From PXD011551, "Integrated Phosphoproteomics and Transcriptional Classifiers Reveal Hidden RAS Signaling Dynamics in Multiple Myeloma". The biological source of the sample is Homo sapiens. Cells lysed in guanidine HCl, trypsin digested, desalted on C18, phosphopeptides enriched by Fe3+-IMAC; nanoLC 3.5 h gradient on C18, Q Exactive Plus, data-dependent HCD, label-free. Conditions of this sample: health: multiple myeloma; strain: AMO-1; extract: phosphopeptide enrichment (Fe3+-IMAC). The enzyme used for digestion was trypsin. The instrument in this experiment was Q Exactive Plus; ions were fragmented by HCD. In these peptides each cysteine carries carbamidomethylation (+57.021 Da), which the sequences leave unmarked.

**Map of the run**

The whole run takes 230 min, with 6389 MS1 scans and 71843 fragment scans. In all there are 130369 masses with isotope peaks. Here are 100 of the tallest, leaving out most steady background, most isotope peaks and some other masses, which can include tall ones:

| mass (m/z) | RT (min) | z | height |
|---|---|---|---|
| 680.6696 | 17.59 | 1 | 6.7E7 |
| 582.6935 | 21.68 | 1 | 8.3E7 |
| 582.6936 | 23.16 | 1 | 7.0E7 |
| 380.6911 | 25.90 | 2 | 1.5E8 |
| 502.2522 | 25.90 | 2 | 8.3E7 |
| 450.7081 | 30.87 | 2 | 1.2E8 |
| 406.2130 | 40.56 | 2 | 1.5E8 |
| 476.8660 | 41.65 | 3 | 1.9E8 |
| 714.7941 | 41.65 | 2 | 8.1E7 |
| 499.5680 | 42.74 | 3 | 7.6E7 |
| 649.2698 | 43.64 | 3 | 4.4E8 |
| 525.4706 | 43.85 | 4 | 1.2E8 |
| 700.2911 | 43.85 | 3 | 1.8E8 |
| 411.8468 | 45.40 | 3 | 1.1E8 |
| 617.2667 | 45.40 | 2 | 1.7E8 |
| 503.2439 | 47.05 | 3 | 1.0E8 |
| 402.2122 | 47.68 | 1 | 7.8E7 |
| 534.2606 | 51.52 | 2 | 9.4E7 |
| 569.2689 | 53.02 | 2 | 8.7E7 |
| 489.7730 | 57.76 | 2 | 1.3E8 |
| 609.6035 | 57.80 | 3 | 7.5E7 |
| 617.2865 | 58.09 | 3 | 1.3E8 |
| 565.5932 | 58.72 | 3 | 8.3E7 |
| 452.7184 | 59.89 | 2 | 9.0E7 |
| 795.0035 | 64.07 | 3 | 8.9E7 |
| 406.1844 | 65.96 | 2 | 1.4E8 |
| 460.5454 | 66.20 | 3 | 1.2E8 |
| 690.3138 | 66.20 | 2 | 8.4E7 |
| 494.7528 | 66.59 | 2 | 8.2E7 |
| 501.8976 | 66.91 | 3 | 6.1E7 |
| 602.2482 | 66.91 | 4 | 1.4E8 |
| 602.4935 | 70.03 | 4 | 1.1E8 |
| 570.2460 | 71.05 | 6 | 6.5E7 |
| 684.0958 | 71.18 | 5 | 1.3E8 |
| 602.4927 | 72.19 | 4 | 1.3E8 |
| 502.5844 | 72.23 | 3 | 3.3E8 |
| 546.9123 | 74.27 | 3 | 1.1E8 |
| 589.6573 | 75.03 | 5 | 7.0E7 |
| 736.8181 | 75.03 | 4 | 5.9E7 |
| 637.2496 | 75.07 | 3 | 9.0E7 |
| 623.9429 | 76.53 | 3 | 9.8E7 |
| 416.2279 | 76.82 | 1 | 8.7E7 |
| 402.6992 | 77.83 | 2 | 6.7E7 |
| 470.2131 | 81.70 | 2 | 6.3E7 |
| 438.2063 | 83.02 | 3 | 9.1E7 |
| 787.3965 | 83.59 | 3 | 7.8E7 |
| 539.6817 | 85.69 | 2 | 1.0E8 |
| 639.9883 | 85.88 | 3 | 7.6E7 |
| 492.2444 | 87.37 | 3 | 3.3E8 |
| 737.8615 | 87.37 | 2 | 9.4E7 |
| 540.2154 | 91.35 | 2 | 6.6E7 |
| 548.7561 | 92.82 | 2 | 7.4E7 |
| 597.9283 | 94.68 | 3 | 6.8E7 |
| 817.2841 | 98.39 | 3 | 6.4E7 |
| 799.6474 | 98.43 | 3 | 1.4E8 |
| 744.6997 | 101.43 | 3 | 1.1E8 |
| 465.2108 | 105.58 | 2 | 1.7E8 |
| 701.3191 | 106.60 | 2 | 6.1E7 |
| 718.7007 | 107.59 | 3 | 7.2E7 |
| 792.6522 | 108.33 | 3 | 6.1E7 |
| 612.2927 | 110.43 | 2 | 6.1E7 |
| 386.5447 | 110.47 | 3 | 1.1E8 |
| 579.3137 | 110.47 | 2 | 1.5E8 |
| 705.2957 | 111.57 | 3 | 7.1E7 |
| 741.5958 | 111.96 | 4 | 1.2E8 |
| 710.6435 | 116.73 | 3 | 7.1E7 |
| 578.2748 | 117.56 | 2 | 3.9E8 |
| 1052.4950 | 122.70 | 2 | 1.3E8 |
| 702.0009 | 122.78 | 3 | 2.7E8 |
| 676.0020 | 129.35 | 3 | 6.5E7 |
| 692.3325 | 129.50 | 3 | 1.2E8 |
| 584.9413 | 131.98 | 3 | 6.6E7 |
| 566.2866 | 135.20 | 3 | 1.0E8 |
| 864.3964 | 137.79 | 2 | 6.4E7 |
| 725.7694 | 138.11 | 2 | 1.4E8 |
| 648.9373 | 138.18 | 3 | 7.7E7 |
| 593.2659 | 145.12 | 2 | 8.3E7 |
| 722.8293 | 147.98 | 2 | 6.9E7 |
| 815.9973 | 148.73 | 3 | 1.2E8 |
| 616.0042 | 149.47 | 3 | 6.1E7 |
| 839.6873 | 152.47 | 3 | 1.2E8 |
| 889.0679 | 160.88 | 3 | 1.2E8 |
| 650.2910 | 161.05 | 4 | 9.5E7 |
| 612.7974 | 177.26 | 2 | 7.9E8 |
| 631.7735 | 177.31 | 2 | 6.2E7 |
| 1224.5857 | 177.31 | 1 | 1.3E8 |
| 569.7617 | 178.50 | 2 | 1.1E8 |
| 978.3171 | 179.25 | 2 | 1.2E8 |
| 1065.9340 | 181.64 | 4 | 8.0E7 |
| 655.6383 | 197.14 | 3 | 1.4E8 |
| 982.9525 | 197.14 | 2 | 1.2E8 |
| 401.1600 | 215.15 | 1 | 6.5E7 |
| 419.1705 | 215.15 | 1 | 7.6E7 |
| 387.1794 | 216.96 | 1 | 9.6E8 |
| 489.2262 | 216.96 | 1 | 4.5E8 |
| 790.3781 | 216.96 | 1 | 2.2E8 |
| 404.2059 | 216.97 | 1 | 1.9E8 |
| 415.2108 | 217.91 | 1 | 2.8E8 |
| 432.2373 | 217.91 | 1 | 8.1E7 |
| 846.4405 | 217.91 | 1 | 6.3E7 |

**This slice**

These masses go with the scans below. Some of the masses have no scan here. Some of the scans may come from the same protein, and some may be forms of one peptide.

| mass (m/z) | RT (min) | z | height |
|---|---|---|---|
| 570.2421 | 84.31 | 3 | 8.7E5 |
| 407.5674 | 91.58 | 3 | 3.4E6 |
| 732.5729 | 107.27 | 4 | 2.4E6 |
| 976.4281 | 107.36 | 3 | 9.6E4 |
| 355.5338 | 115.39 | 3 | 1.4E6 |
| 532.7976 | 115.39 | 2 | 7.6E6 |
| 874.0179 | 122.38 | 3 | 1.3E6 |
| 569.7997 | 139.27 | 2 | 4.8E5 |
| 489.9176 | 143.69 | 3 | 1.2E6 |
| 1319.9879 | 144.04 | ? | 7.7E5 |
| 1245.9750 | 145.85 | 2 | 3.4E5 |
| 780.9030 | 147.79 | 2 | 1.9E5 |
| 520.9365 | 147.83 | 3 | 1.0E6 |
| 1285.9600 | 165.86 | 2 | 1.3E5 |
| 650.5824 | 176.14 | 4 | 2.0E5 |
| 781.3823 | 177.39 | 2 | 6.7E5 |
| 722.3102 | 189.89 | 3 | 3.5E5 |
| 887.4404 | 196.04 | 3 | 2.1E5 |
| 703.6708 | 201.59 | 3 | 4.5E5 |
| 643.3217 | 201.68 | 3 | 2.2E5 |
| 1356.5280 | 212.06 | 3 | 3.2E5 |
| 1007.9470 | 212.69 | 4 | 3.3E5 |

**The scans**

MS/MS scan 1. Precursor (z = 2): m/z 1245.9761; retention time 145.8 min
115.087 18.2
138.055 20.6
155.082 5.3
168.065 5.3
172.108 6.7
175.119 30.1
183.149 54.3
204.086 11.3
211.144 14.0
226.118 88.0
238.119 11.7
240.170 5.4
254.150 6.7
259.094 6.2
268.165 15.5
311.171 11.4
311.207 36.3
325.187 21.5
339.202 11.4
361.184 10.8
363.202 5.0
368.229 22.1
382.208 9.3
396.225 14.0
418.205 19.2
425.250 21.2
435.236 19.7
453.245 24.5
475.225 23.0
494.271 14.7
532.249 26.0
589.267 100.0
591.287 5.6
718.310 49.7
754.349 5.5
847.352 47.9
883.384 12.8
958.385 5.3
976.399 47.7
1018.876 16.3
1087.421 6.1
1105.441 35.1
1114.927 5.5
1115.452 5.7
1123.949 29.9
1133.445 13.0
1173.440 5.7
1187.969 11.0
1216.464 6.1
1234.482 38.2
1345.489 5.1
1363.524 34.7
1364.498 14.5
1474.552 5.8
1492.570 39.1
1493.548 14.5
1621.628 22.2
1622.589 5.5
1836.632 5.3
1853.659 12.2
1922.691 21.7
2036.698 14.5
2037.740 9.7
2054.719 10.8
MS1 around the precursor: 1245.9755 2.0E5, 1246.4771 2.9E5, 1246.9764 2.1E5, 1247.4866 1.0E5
Putative peptide: AGPLGGSS[Phospho]YEEEEEEEEGGGGGER
P(correct): 0.65
Lower-ranked matches: AGPLGGS[Phospho]SYEEEEEEEEGGGGGER, probability 0.35
The peaks do not settle the modification site.
Assigned peaks for the leading candidate:
mz,ion
175.119,y1
361.184,y3
418.205,y4
475.225,y5
532.249,y6
589.267,y7
718.310,y8
847.352,y9
976.399,y10
1105.441,y11
1234.482,y12
1363.524,y13
1492.570,y14
226.118,b3
339.202,b4
396.225,b5
453.245,b6
958.385,y10-H2O
1087.421,y11-H2O
1216.464,y12-H2O
1474.552,y14-H2O
1173.440,y22-NH3++
435.236,b6-H2O
311.207,a4
368.229,a5
425.250,a6
155.082,GP internal
183.149,PL-CO internal
211.144,PL internal
259.094,EE internal
268.165,GPL internal
325.187,GPLG internal

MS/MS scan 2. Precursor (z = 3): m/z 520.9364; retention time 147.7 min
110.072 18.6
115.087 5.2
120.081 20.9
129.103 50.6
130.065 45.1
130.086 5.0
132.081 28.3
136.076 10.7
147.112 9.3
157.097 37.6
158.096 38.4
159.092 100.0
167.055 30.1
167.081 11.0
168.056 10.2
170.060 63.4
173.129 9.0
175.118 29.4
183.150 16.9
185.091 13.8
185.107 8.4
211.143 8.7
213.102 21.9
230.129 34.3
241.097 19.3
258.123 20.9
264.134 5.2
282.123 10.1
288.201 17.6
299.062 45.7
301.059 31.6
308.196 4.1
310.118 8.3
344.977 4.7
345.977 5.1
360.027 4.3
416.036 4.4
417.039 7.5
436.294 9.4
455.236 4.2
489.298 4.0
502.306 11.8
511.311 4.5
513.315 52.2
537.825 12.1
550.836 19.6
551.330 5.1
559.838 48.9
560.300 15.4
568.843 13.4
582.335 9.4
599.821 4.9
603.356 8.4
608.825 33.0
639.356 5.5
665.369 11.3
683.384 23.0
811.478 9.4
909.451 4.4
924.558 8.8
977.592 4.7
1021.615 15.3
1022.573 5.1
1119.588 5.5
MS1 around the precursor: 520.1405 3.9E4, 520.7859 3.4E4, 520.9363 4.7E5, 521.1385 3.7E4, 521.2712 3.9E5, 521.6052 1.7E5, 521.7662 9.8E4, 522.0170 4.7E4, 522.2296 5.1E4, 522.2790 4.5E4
Putative peptide: WASPPLKTS[Phospho]PQLR
P(correct): 0.95
Assigned peaks:
mz,ion
175.118,y1
288.201,y2
513.315,y4
909.451,y7
455.236,y7++
1119.588,y9
560.300,y9++
608.825,y10++
258.123,b2
582.335,y5-H3PO4
683.384,y6-H3PO4
811.478,y7-H3PO4
924.558,y8-H3PO4
1021.615,y9-H3PO4
511.311,y9-H3PO4++
559.838,y10-H3PO4++
599.821,y10-H2O++
603.356,y11-H3PO4++
230.129,a2
308.196,PPL internal
436.294,PPLK internal
159.092,W immonium

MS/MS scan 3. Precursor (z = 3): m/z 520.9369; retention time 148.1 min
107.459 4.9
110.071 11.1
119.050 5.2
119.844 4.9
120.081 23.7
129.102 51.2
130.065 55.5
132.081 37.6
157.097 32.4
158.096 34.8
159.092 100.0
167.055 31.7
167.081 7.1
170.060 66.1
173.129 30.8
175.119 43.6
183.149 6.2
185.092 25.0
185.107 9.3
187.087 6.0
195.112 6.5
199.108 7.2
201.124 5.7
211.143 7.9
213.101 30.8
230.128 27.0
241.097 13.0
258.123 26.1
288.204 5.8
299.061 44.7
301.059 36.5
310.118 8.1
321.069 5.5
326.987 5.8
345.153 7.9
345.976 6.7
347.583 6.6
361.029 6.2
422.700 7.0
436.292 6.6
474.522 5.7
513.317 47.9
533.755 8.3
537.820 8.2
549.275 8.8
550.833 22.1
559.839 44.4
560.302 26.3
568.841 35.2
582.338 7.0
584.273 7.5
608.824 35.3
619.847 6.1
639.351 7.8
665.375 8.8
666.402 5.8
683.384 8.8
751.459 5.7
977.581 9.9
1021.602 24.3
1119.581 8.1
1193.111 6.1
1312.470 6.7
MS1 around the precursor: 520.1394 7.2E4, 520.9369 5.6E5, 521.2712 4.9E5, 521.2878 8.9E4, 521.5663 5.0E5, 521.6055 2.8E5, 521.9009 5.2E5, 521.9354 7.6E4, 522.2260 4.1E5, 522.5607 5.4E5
Same precursor as scan 2 and at about the same time. Shared peaks include scan 2's b2, y1, y2, y4, y9, y9++ and y10++.
Putative peptide: WASPPLKTS[Phospho]PQLR
P(correct): 0.95
Assigned peaks:
mz,ion
175.119,y1
288.204,y2
513.317,y4
1119.581,y9
560.302,y9++
608.824,y10++
258.123,b2
345.153,b3
582.338,y5-H3PO4
683.384,y6-H3PO4
1021.602,y9-H3PO4
559.839,y10-H3PO4++
230.128,a2
436.292,PPLK internal
159.092,W immonium

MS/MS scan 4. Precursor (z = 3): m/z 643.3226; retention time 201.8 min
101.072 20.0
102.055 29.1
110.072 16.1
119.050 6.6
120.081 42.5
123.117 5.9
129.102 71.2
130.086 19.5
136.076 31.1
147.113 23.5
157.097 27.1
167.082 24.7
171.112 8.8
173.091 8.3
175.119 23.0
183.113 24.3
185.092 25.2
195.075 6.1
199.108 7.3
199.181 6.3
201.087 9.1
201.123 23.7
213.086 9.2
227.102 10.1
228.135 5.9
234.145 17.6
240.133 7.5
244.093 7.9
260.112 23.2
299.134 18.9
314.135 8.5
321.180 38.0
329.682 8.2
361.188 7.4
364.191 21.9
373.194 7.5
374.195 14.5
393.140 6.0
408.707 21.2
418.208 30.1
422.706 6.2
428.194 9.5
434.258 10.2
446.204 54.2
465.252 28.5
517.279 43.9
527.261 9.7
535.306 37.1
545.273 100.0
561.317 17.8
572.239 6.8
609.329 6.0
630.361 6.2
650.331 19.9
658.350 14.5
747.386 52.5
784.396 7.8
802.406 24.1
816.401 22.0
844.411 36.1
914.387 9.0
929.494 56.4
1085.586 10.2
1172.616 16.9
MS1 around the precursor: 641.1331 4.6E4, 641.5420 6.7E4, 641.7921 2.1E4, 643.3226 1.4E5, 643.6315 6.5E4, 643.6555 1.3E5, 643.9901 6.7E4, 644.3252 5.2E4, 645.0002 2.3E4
Putative peptide: PSGGFVISGVLS[Phospho]PDTISSK
P(correct): 0.99
Assigned peaks:
mz,ion
147.113,y1
234.145,y2
321.180,y3
434.258,y4
535.306,y5
650.331,y6
747.386,y7
374.195,y7++
914.387,y8
185.092,b2
299.134,b4
446.204,b5
545.273,b6
658.350,b7
802.406,b9
129.102,y1-H2O
130.086,y1-NH3
816.401,y8-H3PO4
408.707,y8-H3PO4++
929.494,y9-H3PO4
465.252,y9-H3PO4++
1085.586,y11-H3PO4
1172.616,y12-H3PO4
167.082,b2-H2O
428.194,b5-H2O
527.261,b6-H2O
784.396,b9-H2O
157.097,a2
418.208,a5
517.279,a6
630.361,a7
183.113,IS-H2O internal
201.123,IS internal
213.086,PD internal
314.135,PDT internal
361.188,GGFV internal
120.081,F immonium

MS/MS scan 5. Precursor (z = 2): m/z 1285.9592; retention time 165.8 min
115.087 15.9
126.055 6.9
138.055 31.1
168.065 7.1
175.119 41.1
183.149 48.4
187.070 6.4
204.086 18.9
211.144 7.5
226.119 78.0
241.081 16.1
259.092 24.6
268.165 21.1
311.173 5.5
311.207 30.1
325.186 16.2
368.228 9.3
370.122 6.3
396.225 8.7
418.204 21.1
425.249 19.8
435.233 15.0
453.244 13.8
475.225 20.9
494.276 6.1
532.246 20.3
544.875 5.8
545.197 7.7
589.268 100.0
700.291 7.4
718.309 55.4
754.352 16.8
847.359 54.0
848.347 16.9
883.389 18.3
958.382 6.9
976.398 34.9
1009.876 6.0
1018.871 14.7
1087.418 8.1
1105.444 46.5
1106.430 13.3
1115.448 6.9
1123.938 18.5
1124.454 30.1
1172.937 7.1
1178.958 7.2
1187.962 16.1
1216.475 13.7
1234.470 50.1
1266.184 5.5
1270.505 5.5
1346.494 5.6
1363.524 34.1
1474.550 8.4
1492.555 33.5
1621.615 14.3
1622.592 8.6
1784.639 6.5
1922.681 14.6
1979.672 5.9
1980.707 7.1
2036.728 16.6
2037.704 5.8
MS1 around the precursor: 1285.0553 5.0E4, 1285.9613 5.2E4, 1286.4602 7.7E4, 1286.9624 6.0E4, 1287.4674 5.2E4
Putative peptide: AGPLGGS[Phospho]S[Phospho]YEEEEEEEEGGGGGER
P(correct): 0.50
Lower-ranked matches: AGPLGGSS[Phospho]Y[Phospho]EEEEEEEEGGGGGER, probability 0.25; AGPLGGS[Phospho]SY[Phospho]EEEEEEEEGGGGGER, probability 0.20
The peaks do not settle the modification site.
Assigned peaks for the leading candidate:
mz,ion
175.119,y1
418.204,y4
475.225,y5
532.246,y6
589.268,y7
718.309,y8
847.359,y9
976.398,y10
1105.444,y11
1234.470,y12
1363.524,y13
1492.555,y14
1621.615,y15
226.119,b3
396.225,b5
453.244,b6
700.291,y8-H2O
958.382,y10-H2O
1087.418,y11-H2O
1216.475,y12-H2O
1346.494,y13-NH3
1474.550,y14-H2O
1172.937,y22-H3PO4++
435.233,b6-H2O
368.228,a5
425.249,a6
183.149,PL-CO internal
187.070,EG internal
211.144,PL internal
241.081,EE-H2O internal
259.092,EE internal
268.165,GPL internal
325.186,GPLG internal

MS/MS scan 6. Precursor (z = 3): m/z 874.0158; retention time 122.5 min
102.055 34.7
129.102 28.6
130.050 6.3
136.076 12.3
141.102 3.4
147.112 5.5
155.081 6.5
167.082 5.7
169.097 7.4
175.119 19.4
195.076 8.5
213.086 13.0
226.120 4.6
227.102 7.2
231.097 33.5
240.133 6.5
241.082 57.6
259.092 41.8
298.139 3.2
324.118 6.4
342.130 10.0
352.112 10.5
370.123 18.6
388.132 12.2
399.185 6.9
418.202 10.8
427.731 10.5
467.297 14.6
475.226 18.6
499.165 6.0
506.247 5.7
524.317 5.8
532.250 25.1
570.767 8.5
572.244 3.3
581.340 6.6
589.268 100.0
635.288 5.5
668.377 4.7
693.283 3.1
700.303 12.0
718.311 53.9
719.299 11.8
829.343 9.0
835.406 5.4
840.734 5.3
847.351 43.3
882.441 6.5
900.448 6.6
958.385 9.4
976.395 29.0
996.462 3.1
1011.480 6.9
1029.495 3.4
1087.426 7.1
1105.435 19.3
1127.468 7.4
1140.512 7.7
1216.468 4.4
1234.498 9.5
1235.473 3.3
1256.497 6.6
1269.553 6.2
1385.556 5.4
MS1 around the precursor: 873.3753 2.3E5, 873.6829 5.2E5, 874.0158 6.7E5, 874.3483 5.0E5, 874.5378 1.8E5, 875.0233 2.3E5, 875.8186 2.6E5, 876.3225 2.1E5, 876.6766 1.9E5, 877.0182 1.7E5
Putative peptide: KAGPLGGSS[Phospho]YEEEEEEEEGGGGGER isolated at M+1
P(correct): 0.85
Lower-ranked matches: KAGPLGGS[Phospho]SYEEEEEEEEGGGGGER isolated at M+1, probability 0.10
The peaks do not settle the modification site.
Assigned peaks for the leading candidate:
mz,ion
175.119,y1
418.202,y4
475.226,y5
532.250,y6
589.268,y7
718.311,y8
847.351,y9
976.395,y10
1105.435,y11
1234.498,y12
467.297,b5
524.317,b6
581.340,b7
668.377,b8
1127.468,b11
1385.556,b13
693.283,b13++
572.244,y7-NH3
700.303,y8-H2O
829.343,y9-H2O
958.385,y10-H2O
1087.426,y11-H2O
1216.468,y12-H2O
240.133,b3-NH3
169.097,b4-NH3++
900.448,b10-H3PO4
1029.495,b11-H3PO4
155.081,GP internal
226.120,AGP internal
231.097,EE-CO internal
241.082,EE-H2O internal
259.092,EE internal
370.123,EEE-H2O internal
388.132,EEE internal
102.055,E immonium
136.076,Y immonium

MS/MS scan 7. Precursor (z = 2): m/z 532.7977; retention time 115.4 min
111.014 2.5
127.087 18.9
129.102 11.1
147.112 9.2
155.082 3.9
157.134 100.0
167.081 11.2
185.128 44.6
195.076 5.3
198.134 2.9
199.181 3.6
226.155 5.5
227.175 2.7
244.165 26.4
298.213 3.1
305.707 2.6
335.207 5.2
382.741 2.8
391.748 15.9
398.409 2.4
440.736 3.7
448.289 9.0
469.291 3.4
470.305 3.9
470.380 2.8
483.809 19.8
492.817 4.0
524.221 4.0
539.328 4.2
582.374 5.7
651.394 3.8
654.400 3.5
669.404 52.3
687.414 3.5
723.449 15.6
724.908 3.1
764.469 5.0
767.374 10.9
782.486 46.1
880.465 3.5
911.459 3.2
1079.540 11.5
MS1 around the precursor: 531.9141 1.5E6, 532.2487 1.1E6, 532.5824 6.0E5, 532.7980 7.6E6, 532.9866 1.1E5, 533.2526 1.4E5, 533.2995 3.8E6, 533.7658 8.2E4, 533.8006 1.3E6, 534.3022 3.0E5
Putative peptide: ALLSLRS[Phospho]PK
P(correct): 0.99
Assigned peaks:
mz,ion
147.112,y1
244.165,y2
767.374,y6
880.465,y7
440.736,y7++
185.128,b2
298.213,b3
129.102,y1-H2O
226.155,y2-H2O
469.291,y4-H3PO4
582.374,y5-H3PO4
669.404,y6-H3PO4
335.207,y6-H3PO4++
782.486,y7-H3PO4
391.748,y7-H3PO4++
448.289,y8-H3PO4++
723.449,b7-H3PO4
157.134,a2
483.809,prec-H3PO4++
199.181,LL-CO internal
227.175,LL internal
470.305,LSLR internal
524.221,SLRS[Phospho] internal

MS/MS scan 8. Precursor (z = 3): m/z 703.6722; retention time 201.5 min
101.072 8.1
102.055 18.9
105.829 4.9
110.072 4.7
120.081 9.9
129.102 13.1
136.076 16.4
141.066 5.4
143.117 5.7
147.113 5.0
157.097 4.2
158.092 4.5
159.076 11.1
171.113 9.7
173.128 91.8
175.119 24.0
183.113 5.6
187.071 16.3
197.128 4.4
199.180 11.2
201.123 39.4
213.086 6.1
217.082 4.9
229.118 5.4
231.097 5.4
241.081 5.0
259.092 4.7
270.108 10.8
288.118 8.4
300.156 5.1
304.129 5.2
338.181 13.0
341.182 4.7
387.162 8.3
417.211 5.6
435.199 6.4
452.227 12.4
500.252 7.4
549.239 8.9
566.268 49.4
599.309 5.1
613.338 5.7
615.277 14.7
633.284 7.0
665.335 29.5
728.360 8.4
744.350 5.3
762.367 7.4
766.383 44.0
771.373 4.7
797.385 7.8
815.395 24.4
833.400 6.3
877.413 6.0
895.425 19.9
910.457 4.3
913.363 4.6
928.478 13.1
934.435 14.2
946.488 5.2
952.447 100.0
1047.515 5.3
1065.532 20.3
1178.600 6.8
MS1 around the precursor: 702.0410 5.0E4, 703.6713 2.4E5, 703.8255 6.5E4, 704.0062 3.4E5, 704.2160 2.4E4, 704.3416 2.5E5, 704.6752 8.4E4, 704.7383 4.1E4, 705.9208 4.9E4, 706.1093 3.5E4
Putative peptide: TVLDTS[Phospho]YALIGETVNNYR
P(correct): 0.65
Lower-ranked matches: TVLDT[Phospho]SYALIGETVNNYR, probability 0.35
The peaks do not settle the modification site.
Assigned peaks for the leading candidate:
mz,ion
175.119,y1
338.181,y2
452.227,y3
566.268,y4
665.335,y5
766.383,y6
895.425,y7
952.447,y8
1065.532,y9
201.123,b2
158.092,y1-NH3
435.199,y3-NH3
549.239,y4-NH3
877.413,y7-H2O
934.435,y8-H2O
1047.515,y9-H2O
183.113,b2-H2O
599.309,b6-H3PO4
762.367,b7-H3PO4
833.400,b8-H3PO4
913.363,b8-H2O
946.488,b9-H3PO4
173.128,a2
143.117,IG-CO internal
159.076,GE-CO internal
171.113,IG internal
187.071,GE internal
213.086,ET-H2O internal
217.082,DT internal
229.118,LD internal
231.097,ET internal
270.108,GET-H2O internal
288.118,GET internal
300.156,IGE internal
102.055,E immonium
136.076,Y immonium

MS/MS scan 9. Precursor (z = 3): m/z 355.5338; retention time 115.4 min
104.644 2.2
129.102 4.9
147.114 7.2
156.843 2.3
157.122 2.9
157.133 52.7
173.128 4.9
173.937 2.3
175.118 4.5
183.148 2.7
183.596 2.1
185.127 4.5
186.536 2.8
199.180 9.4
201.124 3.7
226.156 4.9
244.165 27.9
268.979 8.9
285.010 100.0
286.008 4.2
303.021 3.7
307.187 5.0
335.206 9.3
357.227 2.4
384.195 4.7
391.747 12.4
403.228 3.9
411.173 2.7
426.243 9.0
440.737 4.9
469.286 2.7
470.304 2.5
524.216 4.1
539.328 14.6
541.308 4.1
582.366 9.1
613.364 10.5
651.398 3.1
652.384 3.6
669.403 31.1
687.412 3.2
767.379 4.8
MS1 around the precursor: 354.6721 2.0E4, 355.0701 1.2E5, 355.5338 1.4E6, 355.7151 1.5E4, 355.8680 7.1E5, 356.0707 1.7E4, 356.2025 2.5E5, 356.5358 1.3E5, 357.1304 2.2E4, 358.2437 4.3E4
Same neutral mass as scan 7, in a different charge state and at about the same time. The peaks in common include scan 7's b2, y1, y2, y6 and y7++.
Putative peptide: ALLSLRS[Phospho]PK
P(correct): 0.95
Assigned peaks:
mz,ion
147.114,y1
244.165,y2
767.379,y6
384.195,y6++
440.737,y7++
185.127,b2
129.102,y1-H2O
226.156,y2-H2O
469.286,y4-H3PO4
582.366,y5-H3PO4
669.403,y6-H3PO4
335.206,y6-H3PO4++
391.747,y7-H3PO4++
157.133,a2
173.128,LS-CO internal
201.124,LS internal
357.227,SLR internal

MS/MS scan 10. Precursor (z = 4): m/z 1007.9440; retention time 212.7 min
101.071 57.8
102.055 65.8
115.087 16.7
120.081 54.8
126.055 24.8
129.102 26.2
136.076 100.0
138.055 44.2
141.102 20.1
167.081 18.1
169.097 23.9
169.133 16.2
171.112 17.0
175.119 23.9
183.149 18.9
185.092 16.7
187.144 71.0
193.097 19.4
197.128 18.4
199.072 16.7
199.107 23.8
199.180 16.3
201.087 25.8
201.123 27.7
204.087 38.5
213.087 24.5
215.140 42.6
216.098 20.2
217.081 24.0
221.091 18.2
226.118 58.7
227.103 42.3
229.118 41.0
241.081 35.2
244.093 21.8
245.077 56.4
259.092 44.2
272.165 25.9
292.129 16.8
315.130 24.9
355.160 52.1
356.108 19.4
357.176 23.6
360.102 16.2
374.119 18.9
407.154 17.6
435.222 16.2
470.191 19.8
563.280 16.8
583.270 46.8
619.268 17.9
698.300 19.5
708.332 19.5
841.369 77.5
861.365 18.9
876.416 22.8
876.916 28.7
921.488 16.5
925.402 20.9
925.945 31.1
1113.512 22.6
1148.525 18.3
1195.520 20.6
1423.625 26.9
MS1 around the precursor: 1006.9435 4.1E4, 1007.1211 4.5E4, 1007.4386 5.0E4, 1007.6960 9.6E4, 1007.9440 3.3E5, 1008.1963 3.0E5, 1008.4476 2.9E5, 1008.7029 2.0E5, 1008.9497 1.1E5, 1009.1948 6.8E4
Putative peptide: TLGYQYDPEQLDLAENMVS[Phospho]QNDGSFIS[Phospho]KKEWYV isolated at M+1
P(correct): 0.40
Lower-ranked matches: TLGYQYDPEQLDLAENMVSQNDGS[Phospho]FIS[Phospho]KKEWYV isolated at M+1, probability 0.35; TLGYQYDPEQLDLAENMVS[Phospho]QNDGS[Phospho]FISKKEWYV isolated at M+1, probability 0.05
The peaks do not settle the modification site.
Assigned peaks for the leading candidate:
mz,ion
215.140,b2
435.222,b4
563.280,b5
841.369,b7
1195.520,b10
1423.625,b12
925.402,y15-H3PO4++
197.128,b2-H2O
708.332,b6-H2O
187.144,a2
292.129,GSF internal
315.130,AEN internal
355.160,PEQ internal
357.176,QLD internal
407.154,QYD internal
583.270,PEQLD internal
101.071,Q immonium
102.055,E immonium
120.081,F immonium
136.076,Y immonium

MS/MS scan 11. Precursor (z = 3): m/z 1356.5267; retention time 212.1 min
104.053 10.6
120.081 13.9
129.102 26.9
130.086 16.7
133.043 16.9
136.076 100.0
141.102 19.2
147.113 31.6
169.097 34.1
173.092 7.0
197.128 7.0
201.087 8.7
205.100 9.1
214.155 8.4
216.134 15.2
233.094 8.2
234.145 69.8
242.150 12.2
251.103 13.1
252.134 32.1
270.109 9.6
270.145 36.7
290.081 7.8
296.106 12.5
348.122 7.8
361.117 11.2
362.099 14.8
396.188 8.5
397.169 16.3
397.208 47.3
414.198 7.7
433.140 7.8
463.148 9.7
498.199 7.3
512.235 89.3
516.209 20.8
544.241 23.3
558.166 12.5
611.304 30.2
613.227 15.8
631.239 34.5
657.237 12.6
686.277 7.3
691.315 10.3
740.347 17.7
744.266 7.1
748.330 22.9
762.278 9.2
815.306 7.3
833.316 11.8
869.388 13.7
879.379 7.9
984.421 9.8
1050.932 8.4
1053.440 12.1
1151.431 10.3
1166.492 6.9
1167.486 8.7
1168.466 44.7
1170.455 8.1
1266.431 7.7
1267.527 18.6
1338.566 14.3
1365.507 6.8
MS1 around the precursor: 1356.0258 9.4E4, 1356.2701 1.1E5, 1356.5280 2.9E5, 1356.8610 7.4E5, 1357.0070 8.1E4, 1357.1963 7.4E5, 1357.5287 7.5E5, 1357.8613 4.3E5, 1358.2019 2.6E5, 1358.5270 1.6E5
Putative peptide: QLGDFFGMSNSYAECYPATMDDMAVDS[Phospho]DEEVDYSK
P(correct): 0.90
Assigned peaks:
mz,ion
147.113,y1
234.145,y2
397.208,y3
512.235,y4
611.304,y5
740.347,y6
869.388,y7
984.421,y8
1266.431,y10
1365.507,y11
242.150,b2
414.198,b4
129.102,y1-H2O
130.086,y1-NH3
216.134,y2-H2O
1053.440,y9-H3PO4
1168.466,y10-H3PO4
1267.527,y11-H3PO4
1338.566,y12-H3PO4
396.188,b4-H2O
397.169,b4-NH3
544.241,b5-NH3
691.315,b6-NH3
748.330,b7-NH3
879.379,b8-NH3
1166.492,b11-H2O
1167.486,b11-NH3
214.155,a2
141.102,PA-CO internal
169.097,PA internal
173.092,AT internal
201.087,AE internal
205.100,TM-CO internal
233.094,TM internal
251.103,SY internal
252.134,PAT-H2O internal
270.145,PAT internal
290.081,EC internal
348.122,TMD internal
361.117,AEC internal
362.099,MDD internal
433.140,DDMA internal
463.148,TMDD internal
516.209,PATMD internal
631.239,PATMDD internal
104.053,M immonium
120.081,F immonium
133.043,C(cam) immonium
136.076,Y immonium

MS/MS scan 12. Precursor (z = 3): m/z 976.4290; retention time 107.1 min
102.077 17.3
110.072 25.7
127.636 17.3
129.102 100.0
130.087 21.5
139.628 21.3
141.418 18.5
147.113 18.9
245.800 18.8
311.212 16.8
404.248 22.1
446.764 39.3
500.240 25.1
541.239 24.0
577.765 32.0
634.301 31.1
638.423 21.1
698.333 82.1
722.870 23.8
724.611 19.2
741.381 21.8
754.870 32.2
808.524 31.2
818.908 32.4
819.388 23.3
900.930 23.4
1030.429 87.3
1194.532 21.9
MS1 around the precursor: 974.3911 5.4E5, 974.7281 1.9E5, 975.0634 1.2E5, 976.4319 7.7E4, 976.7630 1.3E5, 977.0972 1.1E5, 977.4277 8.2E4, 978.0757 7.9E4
Putative peptide: AGIPQHHPPM[Oxidation]AQNLQYPDDS[Phospho]DDEKK
P(correct): 0.90
Assigned peaks:
mz,ion
147.113,y1
404.248,y3
634.301,y5
741.381,b7
698.333,b13++
754.870,b14++
818.908,b15++
129.102,y1-H2O
130.087,y1-NH3
1030.429,y9-H3PO4
500.240,PQHH internal
110.072,H immonium

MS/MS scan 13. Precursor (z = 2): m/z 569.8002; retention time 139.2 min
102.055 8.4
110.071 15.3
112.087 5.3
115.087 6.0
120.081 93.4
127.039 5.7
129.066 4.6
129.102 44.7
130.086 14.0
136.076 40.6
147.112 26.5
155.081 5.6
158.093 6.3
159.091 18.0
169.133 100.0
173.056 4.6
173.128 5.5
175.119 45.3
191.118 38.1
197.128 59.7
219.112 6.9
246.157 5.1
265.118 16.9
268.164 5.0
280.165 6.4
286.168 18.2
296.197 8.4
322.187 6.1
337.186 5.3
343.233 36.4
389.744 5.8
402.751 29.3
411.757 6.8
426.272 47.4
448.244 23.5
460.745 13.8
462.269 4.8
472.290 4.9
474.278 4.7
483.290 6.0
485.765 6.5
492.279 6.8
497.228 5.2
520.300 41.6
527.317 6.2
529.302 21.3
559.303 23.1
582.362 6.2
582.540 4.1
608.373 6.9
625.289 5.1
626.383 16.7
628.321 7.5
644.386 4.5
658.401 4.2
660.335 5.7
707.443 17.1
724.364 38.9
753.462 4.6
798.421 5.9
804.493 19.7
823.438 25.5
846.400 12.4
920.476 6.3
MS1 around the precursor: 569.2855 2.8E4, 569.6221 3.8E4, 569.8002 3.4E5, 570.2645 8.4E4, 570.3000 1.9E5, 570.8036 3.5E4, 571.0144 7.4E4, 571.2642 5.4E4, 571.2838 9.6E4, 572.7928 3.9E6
Putative peptide: FAPVVTT[Phospho]PVK
P(correct): 0.95
Assigned peaks:
mz,ion
147.112,y1
343.233,y3
625.289,y5
724.364,y6
823.438,y7
920.476,y8
460.745,y8++
219.112,b2
129.102,y1-H2O
130.086,y1-NH3
426.272,y4-H3PO4
527.317,y5-H3PO4
626.383,y6-H3PO4
411.757,y8-H3PO4++
191.118,a2
268.164,APV internal
296.197,PVV internal
120.081,F immonium

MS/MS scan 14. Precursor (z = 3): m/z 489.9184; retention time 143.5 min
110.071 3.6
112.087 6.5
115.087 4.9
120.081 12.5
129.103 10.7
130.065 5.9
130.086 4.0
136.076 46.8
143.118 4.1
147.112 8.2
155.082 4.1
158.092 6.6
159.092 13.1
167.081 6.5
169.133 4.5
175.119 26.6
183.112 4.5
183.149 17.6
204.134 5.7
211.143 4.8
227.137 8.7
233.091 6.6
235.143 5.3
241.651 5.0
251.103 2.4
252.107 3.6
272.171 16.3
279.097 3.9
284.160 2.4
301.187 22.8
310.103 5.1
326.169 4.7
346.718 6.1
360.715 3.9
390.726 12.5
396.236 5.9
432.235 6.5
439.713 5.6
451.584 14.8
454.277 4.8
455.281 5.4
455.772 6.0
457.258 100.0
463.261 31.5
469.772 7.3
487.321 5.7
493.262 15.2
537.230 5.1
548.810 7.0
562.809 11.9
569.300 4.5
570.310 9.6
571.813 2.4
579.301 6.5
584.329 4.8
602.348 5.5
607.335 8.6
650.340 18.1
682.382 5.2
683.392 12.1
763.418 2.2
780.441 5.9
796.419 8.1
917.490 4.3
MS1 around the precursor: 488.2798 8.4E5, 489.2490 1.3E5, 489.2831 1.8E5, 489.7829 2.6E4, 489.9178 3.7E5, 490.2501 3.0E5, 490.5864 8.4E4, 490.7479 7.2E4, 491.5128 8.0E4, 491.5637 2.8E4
Putative peptide: RAS[Phospho]RGPIAFWAR
P(correct): 0.99
Assigned peaks:
mz,ion
175.119,y1
432.235,y3
579.301,y4
650.340,y5
763.418,y6
917.490,y8
158.092,y1-NH3
571.813,y10-H3PO4++
227.137,b4-H3PO4++
607.335,b6-H3PO4
360.715,b7-H3PO4++
396.236,b8-H3PO4++
469.772,b9-H3PO4++
562.809,b10-H3PO4++
457.258,prec-H3PO4+++
112.087,R-NH3 immonium
120.081,F immonium
159.092,W immonium

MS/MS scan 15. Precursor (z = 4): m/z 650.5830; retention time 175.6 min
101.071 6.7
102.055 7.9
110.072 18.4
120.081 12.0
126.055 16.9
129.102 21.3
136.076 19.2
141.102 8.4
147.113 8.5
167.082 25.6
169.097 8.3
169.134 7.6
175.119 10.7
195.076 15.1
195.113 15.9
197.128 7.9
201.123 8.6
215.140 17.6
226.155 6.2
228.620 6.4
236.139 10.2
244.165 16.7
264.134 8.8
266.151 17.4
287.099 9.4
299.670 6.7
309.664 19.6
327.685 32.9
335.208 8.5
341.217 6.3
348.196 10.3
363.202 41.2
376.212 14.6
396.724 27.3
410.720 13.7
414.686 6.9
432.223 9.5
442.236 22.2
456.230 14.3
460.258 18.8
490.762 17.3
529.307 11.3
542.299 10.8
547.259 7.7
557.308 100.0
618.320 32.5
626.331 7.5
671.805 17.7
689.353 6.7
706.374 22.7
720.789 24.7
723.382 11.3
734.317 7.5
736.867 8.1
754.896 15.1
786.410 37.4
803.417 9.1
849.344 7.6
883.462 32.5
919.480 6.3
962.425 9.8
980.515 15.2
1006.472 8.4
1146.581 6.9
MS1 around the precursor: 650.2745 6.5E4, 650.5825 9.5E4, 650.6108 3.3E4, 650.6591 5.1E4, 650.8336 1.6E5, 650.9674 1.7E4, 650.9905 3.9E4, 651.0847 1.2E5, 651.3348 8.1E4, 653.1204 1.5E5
Putative peptide: ELPPPPPAPPPPPAPS[Phospho]PPPAPATSSR
P(correct): 0.90
Assigned peaks:
mz,ion
175.119,y1
618.320,y6
309.664,y6++
689.353,y7
786.410,y8
883.462,y9
442.236,y9++
980.515,y10
490.762,y10++
432.223,y4-H2O
1146.581,y12-H3PO4
706.374,y15-H3PO4++
754.896,y16-H3PO4++
803.417,y17-H3PO4++
102.055,a1
215.140,a2
266.151,PPA internal
363.202,PPPA internal
460.258,PPPPA internal
557.308,PPPPPA internal

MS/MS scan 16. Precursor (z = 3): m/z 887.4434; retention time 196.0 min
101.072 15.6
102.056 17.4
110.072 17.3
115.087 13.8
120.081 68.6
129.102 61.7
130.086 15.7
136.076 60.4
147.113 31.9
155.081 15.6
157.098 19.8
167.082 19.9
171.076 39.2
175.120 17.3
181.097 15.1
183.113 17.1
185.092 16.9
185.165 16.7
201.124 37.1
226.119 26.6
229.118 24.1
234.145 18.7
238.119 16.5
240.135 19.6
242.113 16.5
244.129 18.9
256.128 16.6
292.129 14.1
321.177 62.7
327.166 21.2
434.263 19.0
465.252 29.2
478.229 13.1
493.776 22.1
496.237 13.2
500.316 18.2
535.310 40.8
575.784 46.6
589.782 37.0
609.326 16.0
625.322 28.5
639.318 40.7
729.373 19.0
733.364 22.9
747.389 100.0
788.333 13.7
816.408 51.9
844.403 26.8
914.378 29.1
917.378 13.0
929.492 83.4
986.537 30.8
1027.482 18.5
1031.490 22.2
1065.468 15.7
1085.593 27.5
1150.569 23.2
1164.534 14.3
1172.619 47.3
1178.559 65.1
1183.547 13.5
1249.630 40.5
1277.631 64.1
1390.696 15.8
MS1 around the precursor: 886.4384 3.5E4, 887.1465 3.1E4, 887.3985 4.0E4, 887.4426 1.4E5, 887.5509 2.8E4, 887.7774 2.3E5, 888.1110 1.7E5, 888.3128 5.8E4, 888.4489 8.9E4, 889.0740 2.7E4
Compared with scan 4, this peptide measures about 732.36 Da heavier. Recurring here: scan 4's y1, y2, y3, y4, y5 and y7. Moved by the same mass: scan 4's b4 to 1031.490 (b10 here), b5 to 1178.559 (b11 here), b6 to 1277.631 (b12 here).
Putative peptide: IDYQGRPSGGFVISGVLS[Phospho]PDTISSK
P(correct): 0.90
Assigned peaks:
mz,ion
147.113,y1
234.145,y2
321.177,y3
434.263,y4
535.310,y5
747.389,y7
229.118,b2
733.364,b6
1031.490,b10
1178.559,b11
589.782,b11++
1277.631,b12
639.318,b12++
129.102,y1-H2O
130.086,y1-NH3
729.373,y7-H2O
816.408,y8-H3PO4
929.492,y9-H3PO4
465.252,y9-H3PO4++
1085.593,y11-H3PO4
1172.619,y12-H3PO4
201.124,a2
1150.569,a11
1249.630,a12
157.098,GV internal
167.082,PS-H2O internal
185.092,PS internal
226.119,SGV-H2O internal
242.113,PSG internal
244.129,SGV internal
292.129,YQ internal
101.072,Q immonium
120.081,F immonium
136.076,Y immonium

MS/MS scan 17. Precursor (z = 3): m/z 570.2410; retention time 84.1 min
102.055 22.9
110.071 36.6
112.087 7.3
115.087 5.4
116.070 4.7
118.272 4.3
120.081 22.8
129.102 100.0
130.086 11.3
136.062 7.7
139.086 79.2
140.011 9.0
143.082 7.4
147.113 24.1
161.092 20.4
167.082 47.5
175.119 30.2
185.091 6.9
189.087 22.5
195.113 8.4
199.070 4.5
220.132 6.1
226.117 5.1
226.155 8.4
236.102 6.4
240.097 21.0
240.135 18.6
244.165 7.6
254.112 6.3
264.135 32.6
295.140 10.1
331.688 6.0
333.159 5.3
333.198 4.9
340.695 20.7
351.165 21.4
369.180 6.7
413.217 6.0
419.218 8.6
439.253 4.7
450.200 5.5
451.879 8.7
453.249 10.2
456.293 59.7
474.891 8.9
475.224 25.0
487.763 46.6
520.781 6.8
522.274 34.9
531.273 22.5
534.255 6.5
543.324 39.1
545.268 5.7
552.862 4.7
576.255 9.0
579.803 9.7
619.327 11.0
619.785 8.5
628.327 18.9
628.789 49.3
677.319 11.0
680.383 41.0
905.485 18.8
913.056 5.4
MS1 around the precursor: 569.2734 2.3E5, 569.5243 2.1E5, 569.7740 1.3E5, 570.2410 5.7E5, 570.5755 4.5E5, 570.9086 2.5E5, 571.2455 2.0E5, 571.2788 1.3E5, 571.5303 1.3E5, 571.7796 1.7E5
Putative peptide: TSS[Phospho]PPSS[Phospho]PQHSPALR
P(correct): 0.95
Assigned peaks:
mz,ion
175.119,y1
456.293,y4
543.324,y5
680.383,y6
340.695,y6++
905.485,y8
453.249,y8++
628.789,y11++
677.319,y12++
451.879,y12+++
189.087,b2
331.688,y6-H2O++
487.763,y9-H3PO4++
531.273,y10-H3PO4++
579.803,y11-H3PO4++
619.785,y11-H2O++
628.327,y12-H3PO4++
161.092,a2
167.082,PS-H2O internal
185.091,PS internal
195.113,PP internal
226.117,PQ internal
110.071,H immonium
112.087,R-NH3 immonium

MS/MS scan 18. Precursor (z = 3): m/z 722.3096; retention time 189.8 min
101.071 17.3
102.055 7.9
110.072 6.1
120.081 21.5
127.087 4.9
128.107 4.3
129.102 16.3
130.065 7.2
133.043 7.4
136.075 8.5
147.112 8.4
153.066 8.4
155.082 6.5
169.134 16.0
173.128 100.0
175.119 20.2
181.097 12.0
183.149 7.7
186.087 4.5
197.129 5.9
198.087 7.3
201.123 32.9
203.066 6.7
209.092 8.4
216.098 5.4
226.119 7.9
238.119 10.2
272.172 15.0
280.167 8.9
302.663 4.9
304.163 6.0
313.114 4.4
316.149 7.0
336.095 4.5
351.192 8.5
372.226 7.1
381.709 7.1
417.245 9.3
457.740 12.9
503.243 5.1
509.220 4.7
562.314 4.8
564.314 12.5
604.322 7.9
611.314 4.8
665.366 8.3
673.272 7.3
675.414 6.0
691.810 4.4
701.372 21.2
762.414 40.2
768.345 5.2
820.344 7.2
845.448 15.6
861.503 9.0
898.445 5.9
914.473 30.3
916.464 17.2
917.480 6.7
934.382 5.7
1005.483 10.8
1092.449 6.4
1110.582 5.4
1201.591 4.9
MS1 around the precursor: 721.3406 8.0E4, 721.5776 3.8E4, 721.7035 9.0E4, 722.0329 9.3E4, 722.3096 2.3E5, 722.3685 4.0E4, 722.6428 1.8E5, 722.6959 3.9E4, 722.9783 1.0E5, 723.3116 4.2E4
Putative peptide: TVDSQGPT[Phospho]PVCT[Phospho]PTFLER
P(correct): 0.95
Assigned peaks:
mz,ion
175.119,y1
304.163,y2
417.245,y3
564.314,y4
665.366,y5
762.414,y6
381.709,y6++
201.123,b2
316.149,b3
845.448,y7-H3PO4
1005.483,y8-H3PO4
503.243,y8-H3PO4++
1201.591,y10-H3PO4
691.810,y11-H3PO4++
768.345,b8-H3PO4
173.128,a2
127.087,GP-CO internal
155.082,GP internal
169.134,PV-CO internal
186.087,QG internal
197.129,PV internal
198.087,SQ-H2O internal
203.066,DS internal
216.098,SQ internal
336.095,GPT[Phospho] internal
101.071,Q immonium
102.055,E immonium
120.081,F immonium
133.043,C(cam) immonium

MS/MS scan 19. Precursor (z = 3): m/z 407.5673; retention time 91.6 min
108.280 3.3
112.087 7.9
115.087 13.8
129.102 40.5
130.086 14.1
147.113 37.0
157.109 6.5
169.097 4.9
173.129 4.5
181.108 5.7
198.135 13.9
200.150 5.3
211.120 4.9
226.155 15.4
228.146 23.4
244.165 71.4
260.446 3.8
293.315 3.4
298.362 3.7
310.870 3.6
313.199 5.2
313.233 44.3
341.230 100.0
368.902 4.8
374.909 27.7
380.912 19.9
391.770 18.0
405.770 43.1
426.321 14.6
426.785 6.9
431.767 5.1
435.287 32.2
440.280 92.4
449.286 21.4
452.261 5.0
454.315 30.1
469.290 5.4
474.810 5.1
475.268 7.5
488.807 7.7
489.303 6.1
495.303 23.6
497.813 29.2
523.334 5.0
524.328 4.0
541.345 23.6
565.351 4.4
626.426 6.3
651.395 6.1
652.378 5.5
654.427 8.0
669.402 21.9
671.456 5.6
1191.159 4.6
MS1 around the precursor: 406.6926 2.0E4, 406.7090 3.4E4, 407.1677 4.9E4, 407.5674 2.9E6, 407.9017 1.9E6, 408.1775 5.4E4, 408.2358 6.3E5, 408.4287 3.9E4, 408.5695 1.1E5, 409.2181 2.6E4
Relative to scan 7, this peptide measures about 156.10 Da heavier. Recurring here: scan 7's y1 and y2. Moved by the same mass: that scan's b2 to 341.230 (b3 here), b3 to 454.315 (b4 here).
Putative peptide: RALLSLRS[Phospho]PK
P(correct): 0.99
Assigned peaks:
mz,ion
147.113,y1
244.165,y2
228.146,b2
341.230,b3
454.315,b4
541.345,b5
654.427,b6
405.770,b7++
129.102,y1-H2O
130.086,y1-NH3
226.155,y2-H2O
469.290,y4-H3PO4
669.402,y6-H3PO4
211.120,b2-NH3
523.334,b5-H2O
440.280,b8-H3PO4++
488.807,b9-H3PO4++
200.150,a2
313.233,a3
426.321,a4
374.909,prec-H3PO4+++
112.087,R-NH3 immonium

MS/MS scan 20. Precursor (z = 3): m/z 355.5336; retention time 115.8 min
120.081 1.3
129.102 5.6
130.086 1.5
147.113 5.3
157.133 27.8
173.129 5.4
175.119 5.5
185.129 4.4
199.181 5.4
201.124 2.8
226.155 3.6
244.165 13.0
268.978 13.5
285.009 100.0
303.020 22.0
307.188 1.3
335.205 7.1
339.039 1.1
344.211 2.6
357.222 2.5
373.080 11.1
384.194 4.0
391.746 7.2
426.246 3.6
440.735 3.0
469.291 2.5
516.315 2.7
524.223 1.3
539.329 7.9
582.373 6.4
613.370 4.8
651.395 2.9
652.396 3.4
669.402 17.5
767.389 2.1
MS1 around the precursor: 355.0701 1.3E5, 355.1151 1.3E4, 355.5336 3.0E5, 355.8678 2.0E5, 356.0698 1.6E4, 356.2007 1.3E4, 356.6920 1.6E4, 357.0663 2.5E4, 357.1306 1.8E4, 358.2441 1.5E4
The same precursor as scan 9 and at about the same time. Recurring here: that scan's b2, y1, y2, y6++ and y7++.
Putative peptide: ALLSLRS[Phospho]PK
P(correct): 0.95
Assigned peaks:
mz,ion
147.113,y1
244.165,y2
384.194,y6++
440.735,y7++
185.129,b2
129.102,y1-H2O
130.086,y1-NH3
226.155,y2-H2O
469.291,y4-H3PO4
582.373,y5-H3PO4
669.402,y6-H3PO4
335.205,y6-H3PO4++
391.746,y7-H3PO4++
157.133,a2
357.222,SLR internal
524.223,SLRS[Phospho] internal

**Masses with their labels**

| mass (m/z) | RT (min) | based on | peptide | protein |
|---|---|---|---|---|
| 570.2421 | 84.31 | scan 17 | TSS[Phospho]PPSS[Phospho]PQHSPALR | PRDM2 |
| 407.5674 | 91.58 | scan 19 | RALLSLRS[Phospho]PK | MAGED2 |
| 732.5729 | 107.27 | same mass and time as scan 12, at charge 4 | AGIPQHHPPM[Oxidation]AQNLQYPDDS[Phospho]DDEKK | NECTIN1 |
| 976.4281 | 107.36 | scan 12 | AGIPQHHPPM[Oxidation]AQNLQYPDDS[Phospho]DDEKK | NECTIN1 |
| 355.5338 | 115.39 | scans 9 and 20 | ALLSLRS[Phospho]PK | MAGED2 |
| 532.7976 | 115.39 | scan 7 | ALLSLRS[Phospho]PK | MAGED2 |
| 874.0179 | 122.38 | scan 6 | KAGPLGGSS[Phospho]YEEEEEEEEGGGGGER isolated at M+1 (site uncertain) | NECTIN1 |
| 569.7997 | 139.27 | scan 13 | FAPVVTT[Phospho]PVK | KMT2B |
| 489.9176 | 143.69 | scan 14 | RAS[Phospho]RGPIAFWAR | MAGED2 |
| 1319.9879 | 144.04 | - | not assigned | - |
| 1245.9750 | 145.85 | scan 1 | AGPLGGSS[Phospho]YEEEEEEEEGGGGGER (site uncertain) | NECTIN1 |
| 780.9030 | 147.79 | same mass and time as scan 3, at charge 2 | WASPPLKTS[Phospho]PQLR | KMT2B |
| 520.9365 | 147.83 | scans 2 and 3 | WASPPLKTS[Phospho]PQLR | KMT2B |
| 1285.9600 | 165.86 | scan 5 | AGPLGGS[Phospho]S[Phospho]YEEEEEEEEGGGGGER (site uncertain) | NECTIN1 |
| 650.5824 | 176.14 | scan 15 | ELPPPPPAPPPPPAPS[Phospho]PPPAPATSSR | KMT2B |
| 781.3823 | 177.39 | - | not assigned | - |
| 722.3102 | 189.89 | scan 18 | TVDSQGPT[Phospho]PVCT[Phospho]PTFLER | NIFK |
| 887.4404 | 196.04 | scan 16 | IDYQGRPSGGFVISGVLS[Phospho]PDTISSK | CENPC |
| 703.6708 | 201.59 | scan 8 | TVLDTS[Phospho]YALIGETVNNYR (site uncertain) | CENPC |
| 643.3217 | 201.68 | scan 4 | PSGGFVISGVLS[Phospho]PDTISSK | CENPC |
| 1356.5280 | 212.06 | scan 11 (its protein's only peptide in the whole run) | QLGDFFGMSNSYAECYPATMDDMAVDS[Phospho]DEEVDYSK | IK (rests on one peptide) |
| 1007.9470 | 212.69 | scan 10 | TLGYQYDPEQLDLAENMVS[Phospho]QNDGSFIS[Phospho]KKEWYV isolated at M+1 (site uncertain) | NECTIN1 |

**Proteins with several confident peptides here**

- Scans 1, 5, 6, 10 and 12: 4 peptides of Nectin-1 (NECTIN1, Q15223). These scans cover residues 403-451 and 485-517 of its 517 residues.
- Scans 2, 3, 13 and 15: 3 peptides of Histone-lysine N-methyltransferase 2B (KMT2B, Q9UMN6). These scans cover residues 617-642, 707-716 and 1928-1940 of its 2715 residues.
- Scans 4, 8 and 16: 3 peptides of Centromere protein C (CENPC, Q03188). These scans cover residues 379-396 and 756-780 of its 943 residues.
- Scans 7, 9, 14, 19 and 20: 3 peptides of Melanoma-associated antigen D2 (MAGED2, Q9UNF1). These scans cover residues 216-227 and 240-249 of its 606 residues.